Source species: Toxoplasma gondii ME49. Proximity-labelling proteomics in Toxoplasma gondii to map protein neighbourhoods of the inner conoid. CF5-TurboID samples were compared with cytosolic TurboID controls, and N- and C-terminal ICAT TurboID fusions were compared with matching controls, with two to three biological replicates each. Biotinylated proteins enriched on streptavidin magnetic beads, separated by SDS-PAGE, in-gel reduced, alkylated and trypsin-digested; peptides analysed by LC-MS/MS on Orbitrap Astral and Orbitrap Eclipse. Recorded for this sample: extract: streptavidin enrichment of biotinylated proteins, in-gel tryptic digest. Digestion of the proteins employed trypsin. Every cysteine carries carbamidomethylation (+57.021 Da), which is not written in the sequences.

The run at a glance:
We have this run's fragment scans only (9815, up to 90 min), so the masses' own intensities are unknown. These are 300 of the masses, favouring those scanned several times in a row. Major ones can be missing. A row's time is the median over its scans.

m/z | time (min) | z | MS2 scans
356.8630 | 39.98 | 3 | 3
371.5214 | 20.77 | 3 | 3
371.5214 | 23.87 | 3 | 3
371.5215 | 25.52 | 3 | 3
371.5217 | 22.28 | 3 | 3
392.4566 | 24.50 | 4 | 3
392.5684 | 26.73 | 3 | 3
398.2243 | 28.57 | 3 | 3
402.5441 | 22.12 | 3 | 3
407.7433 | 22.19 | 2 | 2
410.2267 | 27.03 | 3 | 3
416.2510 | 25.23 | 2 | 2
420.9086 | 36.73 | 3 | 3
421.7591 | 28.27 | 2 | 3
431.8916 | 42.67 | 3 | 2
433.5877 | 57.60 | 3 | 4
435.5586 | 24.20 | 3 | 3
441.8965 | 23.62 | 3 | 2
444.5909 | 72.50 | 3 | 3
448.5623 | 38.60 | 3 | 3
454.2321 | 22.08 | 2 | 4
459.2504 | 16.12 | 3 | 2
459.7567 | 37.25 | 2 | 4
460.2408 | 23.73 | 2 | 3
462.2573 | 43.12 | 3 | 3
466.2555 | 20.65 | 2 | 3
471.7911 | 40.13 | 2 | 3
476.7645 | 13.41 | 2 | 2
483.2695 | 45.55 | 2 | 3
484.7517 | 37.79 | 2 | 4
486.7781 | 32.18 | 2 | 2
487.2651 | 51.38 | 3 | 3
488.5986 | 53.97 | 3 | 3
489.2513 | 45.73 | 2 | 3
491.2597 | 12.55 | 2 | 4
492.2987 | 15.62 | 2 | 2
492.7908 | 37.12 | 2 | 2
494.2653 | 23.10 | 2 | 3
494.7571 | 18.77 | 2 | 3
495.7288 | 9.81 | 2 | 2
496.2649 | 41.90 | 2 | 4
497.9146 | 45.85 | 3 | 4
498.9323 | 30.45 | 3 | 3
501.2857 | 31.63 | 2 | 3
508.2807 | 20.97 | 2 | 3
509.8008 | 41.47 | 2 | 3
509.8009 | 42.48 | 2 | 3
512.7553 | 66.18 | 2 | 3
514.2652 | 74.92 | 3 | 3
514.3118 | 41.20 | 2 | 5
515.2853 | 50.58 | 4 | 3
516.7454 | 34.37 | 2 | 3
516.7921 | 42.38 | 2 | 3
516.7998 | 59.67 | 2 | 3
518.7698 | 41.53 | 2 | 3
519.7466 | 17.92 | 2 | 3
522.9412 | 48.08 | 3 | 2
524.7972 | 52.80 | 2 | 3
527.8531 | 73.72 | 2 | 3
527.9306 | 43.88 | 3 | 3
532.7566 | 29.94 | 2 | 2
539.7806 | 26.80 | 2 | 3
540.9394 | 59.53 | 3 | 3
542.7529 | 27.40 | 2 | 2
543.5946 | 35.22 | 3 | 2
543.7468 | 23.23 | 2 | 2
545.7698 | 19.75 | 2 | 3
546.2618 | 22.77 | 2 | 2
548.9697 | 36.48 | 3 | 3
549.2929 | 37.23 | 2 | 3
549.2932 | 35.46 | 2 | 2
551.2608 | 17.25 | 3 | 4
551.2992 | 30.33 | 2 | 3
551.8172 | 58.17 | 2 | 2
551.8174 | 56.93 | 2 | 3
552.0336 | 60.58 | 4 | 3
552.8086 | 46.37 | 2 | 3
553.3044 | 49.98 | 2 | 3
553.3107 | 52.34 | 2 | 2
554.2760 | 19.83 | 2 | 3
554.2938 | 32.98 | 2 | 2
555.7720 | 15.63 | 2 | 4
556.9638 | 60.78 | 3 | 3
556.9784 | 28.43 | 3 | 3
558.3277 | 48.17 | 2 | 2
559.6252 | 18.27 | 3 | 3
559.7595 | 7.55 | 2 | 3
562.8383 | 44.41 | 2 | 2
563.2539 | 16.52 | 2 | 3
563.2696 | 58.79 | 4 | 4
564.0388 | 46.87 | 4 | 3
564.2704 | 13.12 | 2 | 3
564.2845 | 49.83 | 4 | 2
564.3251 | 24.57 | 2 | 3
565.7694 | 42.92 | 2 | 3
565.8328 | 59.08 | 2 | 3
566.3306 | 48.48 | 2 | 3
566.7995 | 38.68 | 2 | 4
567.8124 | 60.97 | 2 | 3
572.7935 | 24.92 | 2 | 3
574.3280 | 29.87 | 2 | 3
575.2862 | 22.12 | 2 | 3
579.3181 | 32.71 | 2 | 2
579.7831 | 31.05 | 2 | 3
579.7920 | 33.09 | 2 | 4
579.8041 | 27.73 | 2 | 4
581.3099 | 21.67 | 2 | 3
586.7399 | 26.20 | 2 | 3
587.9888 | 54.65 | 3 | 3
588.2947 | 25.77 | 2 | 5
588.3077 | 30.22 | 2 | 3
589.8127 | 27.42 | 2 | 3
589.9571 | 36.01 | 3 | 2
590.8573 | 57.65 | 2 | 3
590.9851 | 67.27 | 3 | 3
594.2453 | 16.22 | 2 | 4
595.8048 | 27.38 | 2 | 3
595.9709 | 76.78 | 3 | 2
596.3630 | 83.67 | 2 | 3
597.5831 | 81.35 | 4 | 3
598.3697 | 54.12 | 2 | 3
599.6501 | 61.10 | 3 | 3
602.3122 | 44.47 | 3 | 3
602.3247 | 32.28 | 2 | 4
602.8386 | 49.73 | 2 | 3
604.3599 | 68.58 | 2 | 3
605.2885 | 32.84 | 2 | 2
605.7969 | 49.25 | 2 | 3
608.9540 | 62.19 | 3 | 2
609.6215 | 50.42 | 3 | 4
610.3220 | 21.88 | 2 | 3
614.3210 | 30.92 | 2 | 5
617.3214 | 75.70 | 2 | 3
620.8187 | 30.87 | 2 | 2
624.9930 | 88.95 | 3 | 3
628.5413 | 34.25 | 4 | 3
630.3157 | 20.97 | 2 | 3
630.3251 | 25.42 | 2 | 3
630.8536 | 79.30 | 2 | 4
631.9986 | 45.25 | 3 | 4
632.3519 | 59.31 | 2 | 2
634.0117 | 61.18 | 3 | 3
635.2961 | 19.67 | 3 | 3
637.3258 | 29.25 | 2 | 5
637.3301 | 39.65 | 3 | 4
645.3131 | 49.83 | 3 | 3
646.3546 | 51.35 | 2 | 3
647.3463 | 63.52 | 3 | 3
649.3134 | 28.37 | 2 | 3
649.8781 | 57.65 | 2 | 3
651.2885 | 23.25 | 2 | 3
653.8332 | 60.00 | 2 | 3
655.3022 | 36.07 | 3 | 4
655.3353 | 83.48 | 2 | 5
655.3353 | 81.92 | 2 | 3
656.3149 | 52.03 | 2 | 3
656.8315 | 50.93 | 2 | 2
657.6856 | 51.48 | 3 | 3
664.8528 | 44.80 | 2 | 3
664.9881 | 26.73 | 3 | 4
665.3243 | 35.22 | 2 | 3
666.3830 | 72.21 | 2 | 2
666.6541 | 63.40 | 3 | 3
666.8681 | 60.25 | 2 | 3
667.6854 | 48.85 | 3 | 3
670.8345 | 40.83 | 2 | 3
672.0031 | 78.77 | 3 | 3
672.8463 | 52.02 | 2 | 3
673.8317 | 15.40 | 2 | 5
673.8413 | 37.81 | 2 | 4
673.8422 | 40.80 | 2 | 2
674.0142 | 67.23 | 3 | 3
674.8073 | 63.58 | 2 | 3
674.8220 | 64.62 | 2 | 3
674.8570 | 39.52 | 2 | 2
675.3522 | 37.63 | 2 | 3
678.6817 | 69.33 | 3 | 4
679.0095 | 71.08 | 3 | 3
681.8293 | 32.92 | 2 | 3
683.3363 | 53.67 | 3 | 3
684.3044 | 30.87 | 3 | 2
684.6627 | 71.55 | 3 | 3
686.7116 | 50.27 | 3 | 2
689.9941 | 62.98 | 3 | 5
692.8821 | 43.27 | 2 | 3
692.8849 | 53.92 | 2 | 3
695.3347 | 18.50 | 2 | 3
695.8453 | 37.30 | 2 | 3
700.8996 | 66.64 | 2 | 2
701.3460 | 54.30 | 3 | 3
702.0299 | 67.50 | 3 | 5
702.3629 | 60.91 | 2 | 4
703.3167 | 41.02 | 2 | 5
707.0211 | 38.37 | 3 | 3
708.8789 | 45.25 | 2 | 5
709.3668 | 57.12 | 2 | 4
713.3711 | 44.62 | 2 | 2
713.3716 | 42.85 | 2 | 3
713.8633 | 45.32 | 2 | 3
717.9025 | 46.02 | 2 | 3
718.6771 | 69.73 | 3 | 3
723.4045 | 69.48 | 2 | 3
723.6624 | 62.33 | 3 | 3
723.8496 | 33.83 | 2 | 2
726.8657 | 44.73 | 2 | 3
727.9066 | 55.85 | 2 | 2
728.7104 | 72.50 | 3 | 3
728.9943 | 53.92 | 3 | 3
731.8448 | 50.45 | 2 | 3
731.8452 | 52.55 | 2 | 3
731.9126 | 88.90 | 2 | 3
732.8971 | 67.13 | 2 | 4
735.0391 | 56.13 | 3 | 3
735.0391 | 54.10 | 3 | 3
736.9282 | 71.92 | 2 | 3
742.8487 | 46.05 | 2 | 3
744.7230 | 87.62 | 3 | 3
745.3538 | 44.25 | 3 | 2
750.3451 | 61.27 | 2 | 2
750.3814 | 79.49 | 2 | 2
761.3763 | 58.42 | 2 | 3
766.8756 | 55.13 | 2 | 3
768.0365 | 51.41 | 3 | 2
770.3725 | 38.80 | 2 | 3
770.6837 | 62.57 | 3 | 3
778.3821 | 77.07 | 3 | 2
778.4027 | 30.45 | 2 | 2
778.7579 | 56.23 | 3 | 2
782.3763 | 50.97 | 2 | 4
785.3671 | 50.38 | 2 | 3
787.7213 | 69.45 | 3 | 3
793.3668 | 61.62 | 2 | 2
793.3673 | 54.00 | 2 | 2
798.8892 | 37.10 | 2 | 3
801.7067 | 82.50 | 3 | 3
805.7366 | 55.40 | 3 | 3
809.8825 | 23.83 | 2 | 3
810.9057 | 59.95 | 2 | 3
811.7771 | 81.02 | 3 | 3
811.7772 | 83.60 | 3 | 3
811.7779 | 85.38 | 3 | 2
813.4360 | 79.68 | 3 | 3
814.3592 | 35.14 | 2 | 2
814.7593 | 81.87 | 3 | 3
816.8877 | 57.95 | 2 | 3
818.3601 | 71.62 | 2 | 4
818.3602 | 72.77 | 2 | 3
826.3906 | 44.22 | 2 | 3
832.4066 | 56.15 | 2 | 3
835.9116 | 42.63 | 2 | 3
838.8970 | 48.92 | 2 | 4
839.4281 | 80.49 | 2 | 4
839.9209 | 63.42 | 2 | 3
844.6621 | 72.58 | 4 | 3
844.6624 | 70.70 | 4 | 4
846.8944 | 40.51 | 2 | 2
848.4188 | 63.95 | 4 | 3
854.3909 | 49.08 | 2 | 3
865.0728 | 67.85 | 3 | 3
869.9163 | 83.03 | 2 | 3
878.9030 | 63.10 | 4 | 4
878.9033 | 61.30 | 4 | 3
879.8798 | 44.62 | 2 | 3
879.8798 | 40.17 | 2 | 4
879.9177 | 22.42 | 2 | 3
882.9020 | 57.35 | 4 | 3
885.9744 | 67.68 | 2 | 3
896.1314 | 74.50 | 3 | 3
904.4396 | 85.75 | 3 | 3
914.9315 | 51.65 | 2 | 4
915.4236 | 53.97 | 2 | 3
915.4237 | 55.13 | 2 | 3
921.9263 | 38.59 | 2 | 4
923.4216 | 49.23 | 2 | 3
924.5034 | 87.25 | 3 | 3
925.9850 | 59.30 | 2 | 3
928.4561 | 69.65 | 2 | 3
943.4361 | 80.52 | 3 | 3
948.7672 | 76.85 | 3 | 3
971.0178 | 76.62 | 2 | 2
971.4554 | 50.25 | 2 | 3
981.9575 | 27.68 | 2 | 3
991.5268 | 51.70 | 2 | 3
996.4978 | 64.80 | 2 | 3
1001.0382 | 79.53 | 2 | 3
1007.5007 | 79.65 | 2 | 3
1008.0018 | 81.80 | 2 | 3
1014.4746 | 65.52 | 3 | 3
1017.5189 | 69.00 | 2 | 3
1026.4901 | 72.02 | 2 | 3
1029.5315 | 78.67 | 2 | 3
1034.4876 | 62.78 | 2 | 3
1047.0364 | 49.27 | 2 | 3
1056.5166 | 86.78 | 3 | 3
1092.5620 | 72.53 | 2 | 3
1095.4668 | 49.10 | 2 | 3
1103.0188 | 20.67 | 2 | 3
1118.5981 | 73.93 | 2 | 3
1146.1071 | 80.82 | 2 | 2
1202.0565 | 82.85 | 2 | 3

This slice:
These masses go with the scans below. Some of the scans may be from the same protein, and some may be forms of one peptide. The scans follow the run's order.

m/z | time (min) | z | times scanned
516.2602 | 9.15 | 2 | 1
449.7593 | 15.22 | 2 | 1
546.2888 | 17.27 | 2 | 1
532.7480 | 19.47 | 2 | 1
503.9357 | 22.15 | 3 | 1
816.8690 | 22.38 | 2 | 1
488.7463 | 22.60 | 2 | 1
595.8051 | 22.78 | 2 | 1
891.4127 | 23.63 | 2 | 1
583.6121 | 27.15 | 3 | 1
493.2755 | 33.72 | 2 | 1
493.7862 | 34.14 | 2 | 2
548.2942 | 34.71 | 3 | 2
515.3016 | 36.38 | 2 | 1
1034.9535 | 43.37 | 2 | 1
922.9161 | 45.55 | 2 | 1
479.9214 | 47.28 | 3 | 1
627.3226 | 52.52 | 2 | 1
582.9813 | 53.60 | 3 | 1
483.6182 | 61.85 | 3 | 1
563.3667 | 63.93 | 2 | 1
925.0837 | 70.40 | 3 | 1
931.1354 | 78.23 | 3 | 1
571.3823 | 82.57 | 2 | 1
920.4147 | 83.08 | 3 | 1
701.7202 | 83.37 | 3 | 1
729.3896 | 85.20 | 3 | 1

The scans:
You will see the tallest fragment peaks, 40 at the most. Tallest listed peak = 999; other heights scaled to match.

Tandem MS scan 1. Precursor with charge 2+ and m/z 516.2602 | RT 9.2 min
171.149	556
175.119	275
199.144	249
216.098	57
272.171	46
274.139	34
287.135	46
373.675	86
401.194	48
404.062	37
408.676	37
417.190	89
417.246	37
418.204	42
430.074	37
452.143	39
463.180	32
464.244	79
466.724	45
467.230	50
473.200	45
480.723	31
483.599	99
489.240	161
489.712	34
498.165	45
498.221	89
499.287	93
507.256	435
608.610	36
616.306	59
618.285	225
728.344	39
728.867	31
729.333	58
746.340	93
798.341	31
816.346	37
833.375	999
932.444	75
Best match: VVSQEANER
ID confidence: firm
Protein: Myosin-B/C (O00936)
Assignments: y(1) +R = 175.12; y(3) +NE = 418.20; y(4) +A = 489.24; y(5) +E = 618.29; y(6) +Q = 746.34; y(6) 2+ = 373.68; y(7) +S = 833.38; y(7) 2+ = 417.19; y(8) +V = 932.44; y(8) 2+ = 466.72; b(2) +VV = 199.14; y(2)-NH3 = 287.14; y(7)-NH3 = 816.35; y(7)-NH3 2+ = 408.68; a(2) = 171.15; precursor-H2O 2+ = 507.26; SQ internal = 216.10; y(8) 2+ isotope = 467.23

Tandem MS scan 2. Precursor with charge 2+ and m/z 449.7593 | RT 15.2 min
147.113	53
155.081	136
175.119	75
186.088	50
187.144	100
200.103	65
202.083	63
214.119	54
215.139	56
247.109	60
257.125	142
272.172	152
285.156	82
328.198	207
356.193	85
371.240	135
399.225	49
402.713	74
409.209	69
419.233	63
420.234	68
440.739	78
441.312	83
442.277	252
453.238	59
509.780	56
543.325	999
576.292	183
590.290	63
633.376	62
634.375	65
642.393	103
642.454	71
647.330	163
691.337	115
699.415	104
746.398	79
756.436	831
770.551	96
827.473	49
Best match: AAGGVTAVPR
ID confidence: firm
Protein: Uncharacterized protein (TGME49_230850, A0A125YFA7)
Assignments: y(1) +R = 175.12; y(2) +P = 272.17; y(3) +V = 371.24; y(4) +A = 442.28; y(5) +T = 543.33; y(6) +V = 642.39; y(7) +G = 699.42; y(8) +G = 756.44; y(9) +A = 827.47; b(3) +AAG = 200.10; b(4) +G = 257.13; b(5) +V = 356.19; a(5) = 328.20; AGG internal = 186.09; GGV internal = 214.12; AGGV internal = 285.16

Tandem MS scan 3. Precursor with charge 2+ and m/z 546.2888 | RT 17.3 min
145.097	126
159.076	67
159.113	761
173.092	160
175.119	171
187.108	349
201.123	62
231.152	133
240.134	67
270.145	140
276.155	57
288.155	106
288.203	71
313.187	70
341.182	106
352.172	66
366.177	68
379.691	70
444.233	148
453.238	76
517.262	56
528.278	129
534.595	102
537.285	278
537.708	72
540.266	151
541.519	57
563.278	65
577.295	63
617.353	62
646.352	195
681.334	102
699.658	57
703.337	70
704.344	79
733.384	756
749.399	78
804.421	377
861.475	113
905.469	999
Best match: SVTASTQELR
ID confidence: firm
Protein: Transportin-3 (TGME49_264830, S8GH49)
Assignments: y(1) +R = 175.12; y(2) +L = 288.20; y(5) +TQE = 646.35; y(6) +S = 733.38; y(7) +A = 804.42; y(8) +T = 905.47; y(8) 2+ = 453.24; b(2) +SV = 187.11; b(3) +T = 288.16; y(4)-NH3 = 528.28; y(8)-H2O 2+ = 444.23; b(3)-H2O = 270.15; b(4)-H2O = 341.18; a(2) = 159.11; precursor-H2O 2+ = 537.29; TA-CO internal = 145.10; AS internal = 159.08; TA internal = 173.09; VT internal = 201.12

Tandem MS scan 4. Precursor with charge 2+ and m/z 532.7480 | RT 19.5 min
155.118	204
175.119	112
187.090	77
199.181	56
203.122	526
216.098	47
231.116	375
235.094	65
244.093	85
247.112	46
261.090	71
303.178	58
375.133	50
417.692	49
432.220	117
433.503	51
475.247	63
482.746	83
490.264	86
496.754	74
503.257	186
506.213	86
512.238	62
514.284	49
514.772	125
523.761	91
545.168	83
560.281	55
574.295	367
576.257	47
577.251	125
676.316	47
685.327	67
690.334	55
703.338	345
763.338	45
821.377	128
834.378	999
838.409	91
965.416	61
Best match: VMMEAAEGAR
ID confidence: firm
Protein: Vacuolar import/degradation Vid27 C-terminal domain-containing protein (TGME49_252510, S8GJ33)
Assignments: y(1) +R = 175.12; y(3) +GA = 303.18; y(4) +E = 432.22; y(5) +A = 503.26; y(6) +A = 574.30; y(7) +E = 703.34; y(8) +M = 834.38; y(8) 2+ = 417.69; y(9) +M = 965.42; b(2) +VM = 231.12; y(7)-H2O = 685.33; a(2) = 203.12; ME internal = 261.09

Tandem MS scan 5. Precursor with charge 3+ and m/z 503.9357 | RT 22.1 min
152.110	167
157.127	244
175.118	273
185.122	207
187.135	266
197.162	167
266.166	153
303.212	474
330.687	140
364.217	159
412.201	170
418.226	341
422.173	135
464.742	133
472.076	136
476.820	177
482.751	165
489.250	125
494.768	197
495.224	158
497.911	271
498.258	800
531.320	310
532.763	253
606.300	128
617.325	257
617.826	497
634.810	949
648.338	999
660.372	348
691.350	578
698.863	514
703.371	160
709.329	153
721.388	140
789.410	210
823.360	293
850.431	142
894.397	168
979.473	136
Best match: KLGFSSTEEIDKR
ID confidence: firm
Protein: Brf1p family coiled coil protein (TGME49_232440, A0A125YMJ4)
Assignments: y(1) +R = 175.12; y(2) +K = 303.21; y(2) 2+ = 152.11; y(4) +ID = 531.32; y(4) 2+ = 266.17; y(5) +E = 660.37; y(5) 2+ = 330.69; y(6) +E = 789.41; y(8) 2+ +ST = 489.25; y(9) 2+ +S = 532.76; y(10) 2+ +F = 606.30; y(11) 2+ +G = 634.81; y(12) 2+ +L = 691.35; b(7) = 721.39; b(8) +E = 850.43; b(9) +E = 979.47; b(7)-H2O = 703.37; precursor-NH3 3+ = 498.26

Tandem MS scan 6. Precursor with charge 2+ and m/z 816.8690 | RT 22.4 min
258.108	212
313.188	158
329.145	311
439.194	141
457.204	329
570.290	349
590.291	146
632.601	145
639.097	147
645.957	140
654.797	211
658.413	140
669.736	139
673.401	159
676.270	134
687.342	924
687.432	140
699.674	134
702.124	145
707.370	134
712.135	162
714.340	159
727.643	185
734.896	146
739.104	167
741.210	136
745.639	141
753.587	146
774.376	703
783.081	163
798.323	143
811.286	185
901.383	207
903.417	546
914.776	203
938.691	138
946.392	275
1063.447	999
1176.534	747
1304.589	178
Best match: GAEAQLCESPPSSGSR
ID confidence: firm
Protein: Uncharacterized protein (TGME49_275490, S8EZ80)
Assignments: y(6) = 590.29; y(7) +P = 687.34; y(8) +S = 774.38; y(9) +E = 903.42; y(10) +C = 1063.45; y(11) +L = 1176.53; y(12) +Q = 1304.59; b(3) +GAE = 258.11; b(4) +A = 329.15; b(5) +Q = 457.20; b(6) +L = 570.29; b(9) +CES = 946.39; b(5)-H2O = 439.19; AQL internal = 313.19

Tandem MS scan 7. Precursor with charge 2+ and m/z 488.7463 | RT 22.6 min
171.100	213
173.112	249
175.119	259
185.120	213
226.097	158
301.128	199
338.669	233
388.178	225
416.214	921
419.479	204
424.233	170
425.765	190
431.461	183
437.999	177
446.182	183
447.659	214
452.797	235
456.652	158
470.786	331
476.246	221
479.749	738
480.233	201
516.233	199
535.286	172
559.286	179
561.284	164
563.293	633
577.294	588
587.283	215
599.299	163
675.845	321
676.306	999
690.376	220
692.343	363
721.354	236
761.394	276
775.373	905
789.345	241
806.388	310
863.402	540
Best match: LGNEFPGSR
ID confidence: firm
Protein: Uncharacterized protein (TGME49_275490, S8EZ80)
Assignments: y(1) +R = 175.12; y(5) = 563.29; y(6) +E = 692.34; y(7) +N = 806.39; y(8) +G = 863.40; y(7)-NH3 = 789.35; precursor-H2O 2+ = 479.75; precursor-NH3 2+ = 480.23

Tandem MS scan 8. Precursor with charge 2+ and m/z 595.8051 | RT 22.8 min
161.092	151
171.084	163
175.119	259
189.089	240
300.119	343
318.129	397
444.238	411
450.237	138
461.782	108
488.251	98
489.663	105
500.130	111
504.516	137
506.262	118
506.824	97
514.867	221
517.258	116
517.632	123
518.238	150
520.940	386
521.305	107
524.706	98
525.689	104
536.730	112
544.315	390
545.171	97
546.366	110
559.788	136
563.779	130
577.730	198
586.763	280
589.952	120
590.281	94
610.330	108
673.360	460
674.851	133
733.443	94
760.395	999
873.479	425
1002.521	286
Best match: TSELSEGQALR
ID confidence: firm
Protein: Uncharacterized protein (TGME49_275490, S8EZ80)
Assignments: y(1) +R = 175.12; y(5) = 544.32; y(6) +E = 673.36; y(7) +S = 760.40; y(8) +L = 873.48; y(9) +E = 1002.52; b(2) +TS = 189.09; b(3) +E = 318.13; b(3)-H2O = 300.12; a(2) = 161.09

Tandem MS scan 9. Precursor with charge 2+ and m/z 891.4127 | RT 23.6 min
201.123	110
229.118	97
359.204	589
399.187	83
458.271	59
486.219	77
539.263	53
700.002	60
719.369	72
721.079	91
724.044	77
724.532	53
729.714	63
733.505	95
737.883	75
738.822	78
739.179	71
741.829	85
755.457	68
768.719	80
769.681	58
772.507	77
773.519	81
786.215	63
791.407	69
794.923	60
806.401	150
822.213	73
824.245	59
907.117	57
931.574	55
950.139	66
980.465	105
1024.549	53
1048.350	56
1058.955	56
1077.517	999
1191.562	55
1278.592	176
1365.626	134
Best match: DLSTSSNPSSSSSSVPSR
ID confidence: firm
Protein: Uncharacterized protein (TGME49_275490, S8EZ80)
Assignments: y(3) +PSR = 359.20; y(4) +V = 458.27; y(7) +SSS = 719.37; y(8) +S = 806.40; y(10) +SS = 980.47; y(11) +P = 1077.52; y(11) 2+ = 539.26; y(12) +N = 1191.56; y(13) +S = 1278.59; y(14) +S = 1365.63; b(2) +DL = 229.12; b(4)-H2O = 399.19; b(5)-H2O = 486.22; a(2) = 201.12

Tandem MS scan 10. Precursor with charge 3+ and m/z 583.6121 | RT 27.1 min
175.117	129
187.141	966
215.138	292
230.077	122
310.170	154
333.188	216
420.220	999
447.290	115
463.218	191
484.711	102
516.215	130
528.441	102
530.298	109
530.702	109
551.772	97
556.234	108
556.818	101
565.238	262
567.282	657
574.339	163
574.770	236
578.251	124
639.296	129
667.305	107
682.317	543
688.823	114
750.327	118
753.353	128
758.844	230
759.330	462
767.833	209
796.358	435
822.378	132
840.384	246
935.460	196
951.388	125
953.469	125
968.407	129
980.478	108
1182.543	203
Best match: TLQEHGSSLNDFSASR
ID confidence: firm
Protein: Uncharacterized protein (TGME49_275490, S8EZ80)
Assignments: y(1) +R = 175.12; y(3) +AS = 333.19; y(4) +S = 420.22; y(5) +F = 567.28; y(6) +D = 682.32; y(7) +N = 796.36; y(12) 2+ = 639.30; b(2) +TL = 215.14; b(7) = 753.35; b(8) +S = 840.38; b(9) +L = 953.47; b(11) +ND = 1182.54; y(14)-H2O 2+ = 758.84; y(14)-NH3 2+ = 759.33; b(8)-H2O = 822.38; b(9)-H2O = 935.46; ND internal = 230.08

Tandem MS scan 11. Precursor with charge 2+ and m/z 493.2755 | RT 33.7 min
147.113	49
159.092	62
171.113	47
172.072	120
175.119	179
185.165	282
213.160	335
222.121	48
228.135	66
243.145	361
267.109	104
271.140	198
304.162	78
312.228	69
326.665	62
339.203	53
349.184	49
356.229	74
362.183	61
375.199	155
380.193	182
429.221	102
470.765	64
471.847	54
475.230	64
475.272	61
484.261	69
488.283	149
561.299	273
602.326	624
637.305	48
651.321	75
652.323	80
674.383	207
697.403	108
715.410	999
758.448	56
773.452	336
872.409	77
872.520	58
Best match: GGGVLNLAER
ID confidence: firm
Protein: Pre-mRNA-splicing factor CWC26, related protein (TGME49_264130, S8F8H1)
Assignments: y(1) +R = 175.12; y(2) +E = 304.16; y(3) +A = 375.20; y(4) +L = 488.28; y(5) +N = 602.33; y(6) +L = 715.41; b(3) +GGG = 172.07; b(4) +V = 271.14; y(6)-H2O = 697.40; a(4) = 243.15; VL-CO internal = 185.17; VL internal = 213.16; LN internal = 228.14

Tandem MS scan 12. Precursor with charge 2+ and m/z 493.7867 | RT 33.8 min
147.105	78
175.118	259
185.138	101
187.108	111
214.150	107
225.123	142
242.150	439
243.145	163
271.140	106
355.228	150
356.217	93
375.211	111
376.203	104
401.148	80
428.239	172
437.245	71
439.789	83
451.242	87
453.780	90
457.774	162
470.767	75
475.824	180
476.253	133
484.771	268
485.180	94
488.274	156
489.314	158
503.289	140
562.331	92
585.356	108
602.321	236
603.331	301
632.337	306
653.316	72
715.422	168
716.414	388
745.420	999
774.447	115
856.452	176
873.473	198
Best match: LQLEQLSR
ID confidence: good
Protein: Uncharacterized protein (TGME49_275490, S8EZ80)
Assignments: y(1) +R = 175.12; y(4) +QLS = 503.29; y(5) +E = 632.34; y(6) +L = 745.42; y(7) +Q = 873.47; y(7) 2+ = 437.25; b(2) +LQ = 242.15; b(3) +L = 355.23; y(4)-H2O 2+ = 243.15; y(7)-NH3 = 856.45; y(7)-H2O 2+ = 428.24; b(2)-NH3 = 225.12; precursor-H2O 2+ = 484.77

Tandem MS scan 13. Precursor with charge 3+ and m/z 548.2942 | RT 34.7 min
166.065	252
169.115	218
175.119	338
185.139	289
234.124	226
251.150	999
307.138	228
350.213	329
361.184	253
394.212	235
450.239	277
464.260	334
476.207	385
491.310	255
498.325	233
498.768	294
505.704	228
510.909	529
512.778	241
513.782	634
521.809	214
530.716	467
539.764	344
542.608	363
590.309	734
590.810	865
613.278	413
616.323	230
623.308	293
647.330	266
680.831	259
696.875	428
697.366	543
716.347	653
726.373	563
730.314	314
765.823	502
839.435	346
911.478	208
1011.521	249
Best match: LHVNPATALLHDGER
ID confidence: firm
Protein: Vacuolar import/degradation Vid27 C-terminal domain-containing protein (TGME49_252510, S8GJ33)
Assignments: y(1) +R = 175.12; y(3) +GE = 361.18; y(4) +D = 476.21; y(5) 2+ +H = 307.14; y(7) +LL = 839.44; y(9) +TA = 1011.52; y(11) 2+ +PA = 590.31; y(12) 2+ +N = 647.33; b(2) +LH = 251.15; b(4) +VN = 464.26; b(8)-NH3 2+ = 394.21; b(14)-NH3 2+ = 726.37; y(11) 2+ isotope = 590.81

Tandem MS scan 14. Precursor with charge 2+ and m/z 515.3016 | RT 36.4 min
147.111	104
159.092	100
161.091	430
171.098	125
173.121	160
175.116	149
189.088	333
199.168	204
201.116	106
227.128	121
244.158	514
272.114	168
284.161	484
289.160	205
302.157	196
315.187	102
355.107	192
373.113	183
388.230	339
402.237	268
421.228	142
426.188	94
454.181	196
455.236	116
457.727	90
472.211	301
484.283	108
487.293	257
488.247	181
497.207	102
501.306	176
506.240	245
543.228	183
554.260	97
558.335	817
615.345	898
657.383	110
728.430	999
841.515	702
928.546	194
Best match: TSLLNVSAPK
ID confidence: firm
Protein: 3' exoribonuclease family, domain 1 domain-containing protein (TGME49_213930, S8F606)
Assignments: y(1) +K = 147.11; y(4) +SAP = 402.24; y(5) +V = 501.31; y(6) +N = 615.35; y(7) +L = 728.43; y(8) +L = 841.52; y(9) +S = 928.55; b(2) +TS = 189.09; y(5)-NH3 = 484.28; b(3)-H2O = 284.16; a(2) = 161.09

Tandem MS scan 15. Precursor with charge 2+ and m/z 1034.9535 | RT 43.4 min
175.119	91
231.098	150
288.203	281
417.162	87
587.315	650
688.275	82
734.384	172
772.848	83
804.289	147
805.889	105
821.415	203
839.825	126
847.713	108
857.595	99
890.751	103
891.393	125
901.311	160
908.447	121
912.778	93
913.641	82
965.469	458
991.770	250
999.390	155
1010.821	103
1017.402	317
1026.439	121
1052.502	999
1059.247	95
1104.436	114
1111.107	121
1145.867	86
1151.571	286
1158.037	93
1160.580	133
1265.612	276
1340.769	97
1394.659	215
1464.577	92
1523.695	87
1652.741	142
Best match: TEGEEEENVSGSSFPSDLR
ID confidence: firm
Protein: 3' exoribonuclease family, domain 1 domain-containing protein (TGME49_213930, S8F606)
Assignments: y(1) +R = 175.12; y(2) +L = 288.20; y(5) +PSD = 587.32; y(6) +F = 734.38; y(7) +S = 821.42; y(8) +S = 908.45; y(9) +G = 965.47; y(10) +S = 1052.50; y(11) +V = 1151.57; y(12) +N = 1265.61; y(13) +E = 1394.66; y(14) +E = 1523.70; y(15) +E = 1652.74; y(16) 2+ +E = 891.39; b(2) +TE = 231.10; b(4) +GE = 417.16; b(7) +EEE = 804.29; b(9) +NV = 1017.40; b(10) +S = 1104.44; b(8)-NH3 = 901.31; b(9)-H2O = 999.39; b(14)-H2O = 1464.58; precursor-NH3 2+ = 1026.44

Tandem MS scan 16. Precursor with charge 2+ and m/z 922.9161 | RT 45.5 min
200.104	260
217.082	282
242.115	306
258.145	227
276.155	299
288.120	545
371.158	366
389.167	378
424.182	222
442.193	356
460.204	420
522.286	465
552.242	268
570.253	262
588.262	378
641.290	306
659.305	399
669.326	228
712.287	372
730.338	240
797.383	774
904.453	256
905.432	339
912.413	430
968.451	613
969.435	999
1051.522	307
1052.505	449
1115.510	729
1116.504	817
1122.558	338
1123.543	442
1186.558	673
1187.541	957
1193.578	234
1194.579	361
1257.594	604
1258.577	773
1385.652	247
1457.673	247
Best match: no reliable match
A peptide near this m/z would explain some peaks: ATSEAQAAFGNGAM[Oxidation]FVEK/2 at m/z 922.93, with y(2) = 276.16; b(4) = 389.17; b(5) = 460.20; b(6) = 588.26; y(5) = 669.33; b(8) = 730.34; y(7) = 797.38; y(9) = 968.45; y(11) = 1186.56; y(12) = 1257.59; y(13) = 1385.65

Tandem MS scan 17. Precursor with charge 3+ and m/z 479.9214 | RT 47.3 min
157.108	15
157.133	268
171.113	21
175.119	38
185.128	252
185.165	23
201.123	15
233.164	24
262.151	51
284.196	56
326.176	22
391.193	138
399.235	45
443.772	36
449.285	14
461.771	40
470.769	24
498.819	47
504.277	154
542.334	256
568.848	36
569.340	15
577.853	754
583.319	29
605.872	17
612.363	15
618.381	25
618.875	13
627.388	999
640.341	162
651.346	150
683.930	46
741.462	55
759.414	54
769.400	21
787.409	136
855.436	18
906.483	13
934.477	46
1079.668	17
Best match: RLEPSGFFLESR
ID confidence: firm
Protein: Myosin-B/C (O00936)
Assignments: y(1) +R = 175.12; y(2) +S = 262.15; y(3) +E = 391.19; y(4) +L = 504.28; y(5) +F = 651.35; y(5) 2+ = 326.18; y(7) +GF = 855.44; b(3) +RLE = 399.24; b(5) +PS = 583.32; b(6) +G = 640.34; b(7) +F = 787.41; b(8) +F = 934.48; y(1)-H2O = 157.11; b(7)-H2O = 769.40; a(7) = 759.41; a(8) = 906.48

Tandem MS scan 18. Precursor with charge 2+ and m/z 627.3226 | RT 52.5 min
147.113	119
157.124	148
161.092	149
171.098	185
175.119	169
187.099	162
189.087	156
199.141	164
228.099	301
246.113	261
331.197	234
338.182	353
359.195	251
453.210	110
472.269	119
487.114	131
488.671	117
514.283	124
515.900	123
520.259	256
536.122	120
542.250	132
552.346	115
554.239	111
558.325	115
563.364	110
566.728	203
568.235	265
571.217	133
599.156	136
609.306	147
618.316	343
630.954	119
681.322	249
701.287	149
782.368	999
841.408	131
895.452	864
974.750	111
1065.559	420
Best match: STGLLTLDDYR
ID confidence: firm
Protein: Pre-mRNA-splicing factor CWC26, related protein (TGME49_264130, S8F8H1)
Assignments: y(1) +R = 175.12; y(2) +Y = 338.18; y(3) +D = 453.21; y(4) +D = 568.24; y(5) +L = 681.32; y(6) +T = 782.37; y(7) +L = 895.45; y(9) +GL = 1065.56; b(2) +ST = 189.09; b(4) +GL = 359.20; b(3)-H2O = 228.10; a(2) = 161.09; a(4) = 331.20; precursor-H2O 2+ = 618.32

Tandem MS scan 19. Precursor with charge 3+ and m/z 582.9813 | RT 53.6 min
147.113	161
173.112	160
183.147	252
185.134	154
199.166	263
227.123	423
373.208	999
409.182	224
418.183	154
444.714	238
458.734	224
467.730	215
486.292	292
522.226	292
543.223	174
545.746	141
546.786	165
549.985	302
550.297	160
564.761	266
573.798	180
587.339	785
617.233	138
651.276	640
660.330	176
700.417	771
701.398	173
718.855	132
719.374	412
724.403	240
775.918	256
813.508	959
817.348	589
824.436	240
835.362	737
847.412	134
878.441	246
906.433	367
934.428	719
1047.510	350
Best match: SRYDEPSVLLTLPEK
ID confidence: firm
Protein: 3' exoribonuclease family, domain 1 domain-containing protein (TGME49_213930, S8F606)
Assignments: y(1) +K = 147.11; y(3) +PE = 373.21; y(4) +L = 486.29; y(5) +T = 587.34; y(6) +L = 700.42; y(7) +L = 813.51; b(4) = 522.23; b(5) +E = 651.28; b(7) +PS = 835.36; b(7) 2+ = 418.18; b(8) +V = 934.43; b(9) +L = 1047.51; b(7)-H2O = 817.35; b(7)-H2O 2+ = 409.18; a(8) = 906.43

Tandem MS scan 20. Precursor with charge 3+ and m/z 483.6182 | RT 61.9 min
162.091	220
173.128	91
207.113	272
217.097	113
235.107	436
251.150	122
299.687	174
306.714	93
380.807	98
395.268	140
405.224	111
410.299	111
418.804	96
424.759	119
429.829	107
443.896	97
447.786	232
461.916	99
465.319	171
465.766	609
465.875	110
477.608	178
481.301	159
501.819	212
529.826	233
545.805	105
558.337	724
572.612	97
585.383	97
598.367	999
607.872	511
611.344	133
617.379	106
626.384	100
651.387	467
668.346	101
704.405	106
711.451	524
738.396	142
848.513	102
Best match: FSVGPLHLPAAAIR
ID confidence: firm
Protein: Cyclin N-terminal domain-containing protein (TGME49_243780, S8GF89)
Assignments: y(6) = 598.37; y(6) 2+ = 299.69; y(7) +L = 711.45; y(8) +H = 848.51; y(8) 2+ = 424.76; y(9) 2+ +L = 481.30; y(10) 2+ +P = 529.83; y(11) 2+ +G = 558.34; y(12) 2+ +V = 607.87; y(13) 2+ +S = 651.39; b(2) +FS = 235.11; b(7) = 738.40; b(11) 2+ = 545.81; b(2)-H2O = 217.10; b(9)-H2O 2+ = 465.77; a(2) = 207.11; LH internal = 251.15; GPLH internal = 405.22

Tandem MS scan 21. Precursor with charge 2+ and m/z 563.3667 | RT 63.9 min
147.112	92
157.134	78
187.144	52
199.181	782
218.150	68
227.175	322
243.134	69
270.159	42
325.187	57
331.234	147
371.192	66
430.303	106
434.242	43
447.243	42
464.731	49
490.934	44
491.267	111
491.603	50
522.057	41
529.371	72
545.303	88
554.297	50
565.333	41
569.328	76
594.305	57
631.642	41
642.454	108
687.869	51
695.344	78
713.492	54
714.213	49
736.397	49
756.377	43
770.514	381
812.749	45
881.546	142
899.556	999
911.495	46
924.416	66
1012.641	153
Best match: LLEGALVVLAK
ID confidence: firm
Protein: Transportin-3 (TGME49_264830, S8GH49)
Assignments: y(1) +K = 147.11; y(2) +A = 218.15; y(3) +L = 331.23; y(4) +V = 430.30; y(5) +V = 529.37; y(6) +L = 642.45; y(7) +A = 713.49; y(8) +G = 770.51; y(9) +E = 899.56; y(10) +L = 1012.64; b(2) +LL = 227.18; y(9)-H2O = 881.55; a(2) = 199.18; LE internal = 243.13; LEGA internal = 371.19

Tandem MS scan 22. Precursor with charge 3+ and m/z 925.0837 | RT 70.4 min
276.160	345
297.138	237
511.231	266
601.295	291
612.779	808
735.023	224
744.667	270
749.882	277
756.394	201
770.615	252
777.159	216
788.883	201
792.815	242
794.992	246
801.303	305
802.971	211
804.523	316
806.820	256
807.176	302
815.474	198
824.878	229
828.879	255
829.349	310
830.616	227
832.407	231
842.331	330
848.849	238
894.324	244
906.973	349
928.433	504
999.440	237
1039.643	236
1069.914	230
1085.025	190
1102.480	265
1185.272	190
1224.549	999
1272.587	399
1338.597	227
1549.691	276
Best match: DGSLTHDQTFVAYNPQAVFCMDTR
ID confidence: good
Protein: Vacuolar import/degradation Vid27 C-terminal domain-containing protein (TGME49_252510, S8GJ33)
Assignments: y(8) = 999.44; y(10) +PQ = 1224.55; y(10) 2+ = 612.78; y(11) +N = 1338.60; b(10) = 1102.48; b(12) +VA = 1272.59; b(14) +YN = 1549.69; b(6)-H2O 2+ = 297.14

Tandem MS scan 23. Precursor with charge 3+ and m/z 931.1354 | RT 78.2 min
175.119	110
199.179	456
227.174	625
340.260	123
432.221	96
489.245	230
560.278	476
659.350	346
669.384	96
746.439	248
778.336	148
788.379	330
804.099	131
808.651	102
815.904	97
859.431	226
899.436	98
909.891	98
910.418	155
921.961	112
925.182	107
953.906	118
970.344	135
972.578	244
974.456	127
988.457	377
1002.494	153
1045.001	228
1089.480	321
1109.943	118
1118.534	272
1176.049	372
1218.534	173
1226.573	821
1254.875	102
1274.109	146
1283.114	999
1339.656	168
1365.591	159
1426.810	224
Best match: ILLTDFLRPQSAAFEDDAEVAGQER
ID confidence: firm
Protein: Uncharacterized protein (TGME49_275490, S8EZ80)
Assignments: y(1) +R = 175.12; y(3) +QE = 432.22; y(4) +G = 489.25; y(5) +A = 560.28; y(6) +V = 659.35; y(8) +AE = 859.43; y(9) +D = 974.46; y(10) +D = 1089.48; y(11) +E = 1218.53; y(12) +F = 1365.59; y(17) 2+ = 910.42; y(18) 2+ +R = 988.46; y(19) 2+ +L = 1045.00; y(20) 2+ +F = 1118.53; y(21) 2+ +D = 1176.05; y(22) 2+ +T = 1226.57; y(23) 2+ +L = 1283.11; y(24) 2+ +L = 1339.66; b(2) +IL = 227.17; b(3) +L = 340.26; b(8) = 972.58; b(13) = 1426.81; y(23)-H2O 2+ = 1274.11; b(12)-H2O 2+ = 669.38; a(2) = 199.18

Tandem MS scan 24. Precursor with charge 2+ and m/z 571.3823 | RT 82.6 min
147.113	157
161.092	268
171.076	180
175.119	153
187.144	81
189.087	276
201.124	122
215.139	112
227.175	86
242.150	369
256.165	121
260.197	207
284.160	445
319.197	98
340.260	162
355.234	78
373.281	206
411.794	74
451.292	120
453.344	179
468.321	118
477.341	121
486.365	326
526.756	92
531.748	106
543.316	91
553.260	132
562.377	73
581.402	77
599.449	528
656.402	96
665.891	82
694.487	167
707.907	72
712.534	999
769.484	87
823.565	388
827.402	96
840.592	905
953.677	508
Best match: STLQLLLLLK
ID confidence: firm
Protein: Uncharacterized protein (TGME49_275490, S8EZ80)
Assignments: y(1) +K = 147.11; y(2) +L = 260.20; y(3) +L = 373.28; y(4) +L = 486.37; y(5) +L = 599.45; y(6) +L = 712.53; y(7) +Q = 840.59; y(8) +L = 953.68; y(8) 2+ = 477.34; b(2) +ST = 189.09; b(5) +LQL = 543.32; b(6) +L = 656.40; b(7) +L = 769.48; y(7)-NH3 = 823.57; b(2)-H2O = 171.08; b(3)-H2O = 284.16; a(2) = 161.09; precursor-H2O 2+ = 562.38; TL-CO internal = 187.14; TL internal = 215.14; LL internal = 227.18; LQ internal = 242.15; LLL internal = 340.26; LQL internal = 355.23; LLLL internal = 453.34; LQLL internal = 468.32

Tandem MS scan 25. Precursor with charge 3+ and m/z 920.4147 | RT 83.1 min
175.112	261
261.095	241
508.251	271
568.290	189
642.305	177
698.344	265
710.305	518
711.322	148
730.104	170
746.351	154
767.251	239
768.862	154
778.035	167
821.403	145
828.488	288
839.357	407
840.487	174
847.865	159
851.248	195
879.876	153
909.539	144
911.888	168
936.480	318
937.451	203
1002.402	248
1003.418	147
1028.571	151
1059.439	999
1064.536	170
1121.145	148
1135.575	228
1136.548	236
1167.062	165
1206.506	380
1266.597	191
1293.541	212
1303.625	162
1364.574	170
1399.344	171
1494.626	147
Best match: IDDAALHTVQAMEASFGYESDAFDR
ID confidence: firm
Protein: Vacuolar import/degradation Vid27 C-terminal domain-containing protein (TGME49_252510, S8GJ33)
Assignments: y(4) = 508.25; y(6) +SD = 710.31; y(7) +E = 839.36; y(9) +GY = 1059.44; y(10) +F = 1206.51; y(11) +S = 1293.54; y(12) +A = 1364.57; b(9) = 936.48; b(10) +Q = 1064.54; b(11) +A = 1135.58; b(11) 2+ = 568.29; b(15)-NH3 2+ = 768.86

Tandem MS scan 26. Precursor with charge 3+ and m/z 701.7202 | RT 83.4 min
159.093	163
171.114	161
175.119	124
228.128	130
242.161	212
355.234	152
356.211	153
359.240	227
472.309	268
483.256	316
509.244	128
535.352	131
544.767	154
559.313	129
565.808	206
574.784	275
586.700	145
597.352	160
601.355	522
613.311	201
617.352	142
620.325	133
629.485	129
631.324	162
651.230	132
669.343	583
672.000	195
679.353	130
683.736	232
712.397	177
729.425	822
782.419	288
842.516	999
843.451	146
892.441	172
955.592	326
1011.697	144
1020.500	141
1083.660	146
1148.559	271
Best match: LKASESFEQQLLQEILAR
ID confidence: good
Protein: Transportin-3 (TGME49_264830, S8GH49)
Assignments: y(1) +R = 175.12; y(3) +LA = 359.24; y(6) +QEI = 729.43; y(7) +L = 842.52; y(8) +L = 955.59; y(9) +Q = 1083.66; b(8) = 892.44; b(9) +Q = 1020.50; b(10) +Q = 1148.56; b(10) 2+ = 574.78; b(11) 2+ +L = 631.32; y(6)-NH3 = 712.40; y(6)-H2O 2+ = 356.21; y(10)-H2O 2+ = 597.35; y(14)-H2O 2+ = 843.45; b(12)-NH3 2+ = 679.35; QLL internal = 355.23

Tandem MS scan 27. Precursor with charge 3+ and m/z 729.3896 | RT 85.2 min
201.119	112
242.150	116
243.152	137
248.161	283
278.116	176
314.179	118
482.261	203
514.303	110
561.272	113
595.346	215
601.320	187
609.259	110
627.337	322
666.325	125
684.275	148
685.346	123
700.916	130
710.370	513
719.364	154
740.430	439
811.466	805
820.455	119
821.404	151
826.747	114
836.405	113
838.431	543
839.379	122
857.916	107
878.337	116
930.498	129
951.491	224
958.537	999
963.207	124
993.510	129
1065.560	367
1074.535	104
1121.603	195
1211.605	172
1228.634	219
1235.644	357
Best match: LRLEDIAFYNLQDLSFTK
ID confidence: firm
Protein: Vacuolar import/degradation Vid27 C-terminal domain-containing protein (TGME49_252510, S8GJ33)
Assignments: y(2) +TK = 248.16; y(4) +SF = 482.26; y(5) +L = 595.35; y(6) +D = 710.37; y(7) +Q = 838.43; y(9) +NL = 1065.56; y(10) +Y = 1228.63; b(5) 2+ = 314.18; b(6) +I = 740.43; b(7) +A = 811.47; b(8) +F = 958.54; b(9) +Y = 1121.60; b(10) +N = 1235.64; y(7)-NH3 = 821.40; y(10)-NH3 = 1211.61; LQ internal = 242.15; YN internal = 278.12

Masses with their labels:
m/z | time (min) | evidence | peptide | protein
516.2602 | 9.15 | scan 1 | VVSQEANER | Myosin-B/C (O00936)
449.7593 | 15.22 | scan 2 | AAGGVTAVPR | Uncharacterized protein (A0A125YFA7)
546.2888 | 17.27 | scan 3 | SVTASTQELR | Transportin-3 (S8GH49)
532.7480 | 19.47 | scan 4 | VMMEAAEGAR | Vacuolar import/degradation Vid27 C-terminal domain-containing protein (S8GJ33)
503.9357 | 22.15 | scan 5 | KLGFSSTEEIDKR | Brf1p family coiled coil protein (A0A125YMJ4)
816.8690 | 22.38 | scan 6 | GAEAQLCESPPSSGSR | Uncharacterized protein (S8EZ80)
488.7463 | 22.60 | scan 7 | LGNEFPGSR | Uncharacterized protein (S8EZ80)
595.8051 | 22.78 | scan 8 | TSELSEGQALR | Uncharacterized protein (S8EZ80)
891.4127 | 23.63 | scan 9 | DLSTSSNPSSSSSSVPSR | Uncharacterized protein (S8EZ80)
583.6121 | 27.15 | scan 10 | TLQEHGSSLNDFSASR | Uncharacterized protein (S8EZ80)
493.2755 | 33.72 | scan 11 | GGGVLNLAER | Pre-mRNA-splicing factor CWC26, related protein (S8F8H1)
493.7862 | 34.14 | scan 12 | LQLEQLSR | Uncharacterized protein (S8EZ80)
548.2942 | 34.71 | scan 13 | LHVNPATALLHDGER | Vacuolar import/degradation Vid27 C-terminal domain-containing protein (S8GJ33)
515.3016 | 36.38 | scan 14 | TSLLNVSAPK | 3' exoribonuclease family, domain 1 domain-containing protein (S8F606)
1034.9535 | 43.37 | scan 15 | TEGEEEENVSGSSFPSDLR | 3' exoribonuclease family, domain 1 domain-containing protein (S8F606)
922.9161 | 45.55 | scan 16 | unknown | -
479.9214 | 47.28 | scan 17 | RLEPSGFFLESR | Myosin-B/C (O00936)
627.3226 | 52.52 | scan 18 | STGLLTLDDYR | Pre-mRNA-splicing factor CWC26, related protein (S8F8H1)
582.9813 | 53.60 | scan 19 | SRYDEPSVLLTLPEK | 3' exoribonuclease family, domain 1 domain-containing protein (S8F606)
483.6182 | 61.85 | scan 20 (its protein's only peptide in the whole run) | FSVGPLHLPAAAIR | Cyclin N-terminal domain-containing protein (S8GF89) (rests on one peptide)
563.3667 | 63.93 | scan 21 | LLEGALVVLAK | Transportin-3 (S8GH49)
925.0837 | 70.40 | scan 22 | DGSLTHDQTFVAYNPQAVFCMDTR | Vacuolar import/degradation Vid27 C-terminal domain-containing protein (S8GJ33)
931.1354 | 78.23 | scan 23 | ILLTDFLRPQSAAFEDDAEVAGQER | Uncharacterized protein (S8EZ80)
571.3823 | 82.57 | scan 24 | STLQLLLLLK | Uncharacterized protein (S8EZ80)
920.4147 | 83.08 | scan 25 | IDDAALHTVQAMEASFGYESDAFDR | Vacuolar import/degradation Vid27 C-terminal domain-containing protein (S8GJ33)
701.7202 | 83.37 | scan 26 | LKASESFEQQLLQEILAR | Transportin-3 (S8GH49)
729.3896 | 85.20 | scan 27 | LRLEDIAFYNLQDLSFTK | Vacuolar import/degradation Vid27 C-terminal domain-containing protein (S8GJ33)

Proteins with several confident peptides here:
- Scans 1 and 17: 2 peptides of Myosin-B/C (O00936). These scans cover residues 284-292 and 573-584 of its 1171 residues.
- Scans 3, 21 and 26: 3 peptides of Transportin-3 (TGME49_264830, S8GH49). These scans cover residues 380-389, 434-451 and 718-728 of its 1252 residues.
- Scans 4, 13, 22, 25 and 27: 5 peptides of Vacuolar import/degradation Vid27 C-terminal domain-containing protein (TGME49_252510, S8GJ33). These scans cover residues 299-333, 438-452, 494-517 and 633-650 of its 726 residues.
- Scans 6, 7, 8, 9, 10, 12, 23 and 24: 8 peptides of Uncharacterized protein (TGME49_275490, S8EZ80). These scans cover residues 39-56, 183-192, 252-262, 375-390, 750-765, 814-838, 1709-1717 and 1769-1776 of its 2004 residues.
- Scans 11 and 18: 2 peptides of Pre-mRNA-splicing factor CWC26, related protein (TGME49_264130, S8F8H1). These scans cover residues 168-177 and 470-480 of its 673 residues.
- Scans 14, 15 and 19: 3 peptides of 3' exoribonuclease family, domain 1 domain-containing protein (TGME49_213930, S8F606). These scans cover residues 222-250 and 342-356 of its 502 residues.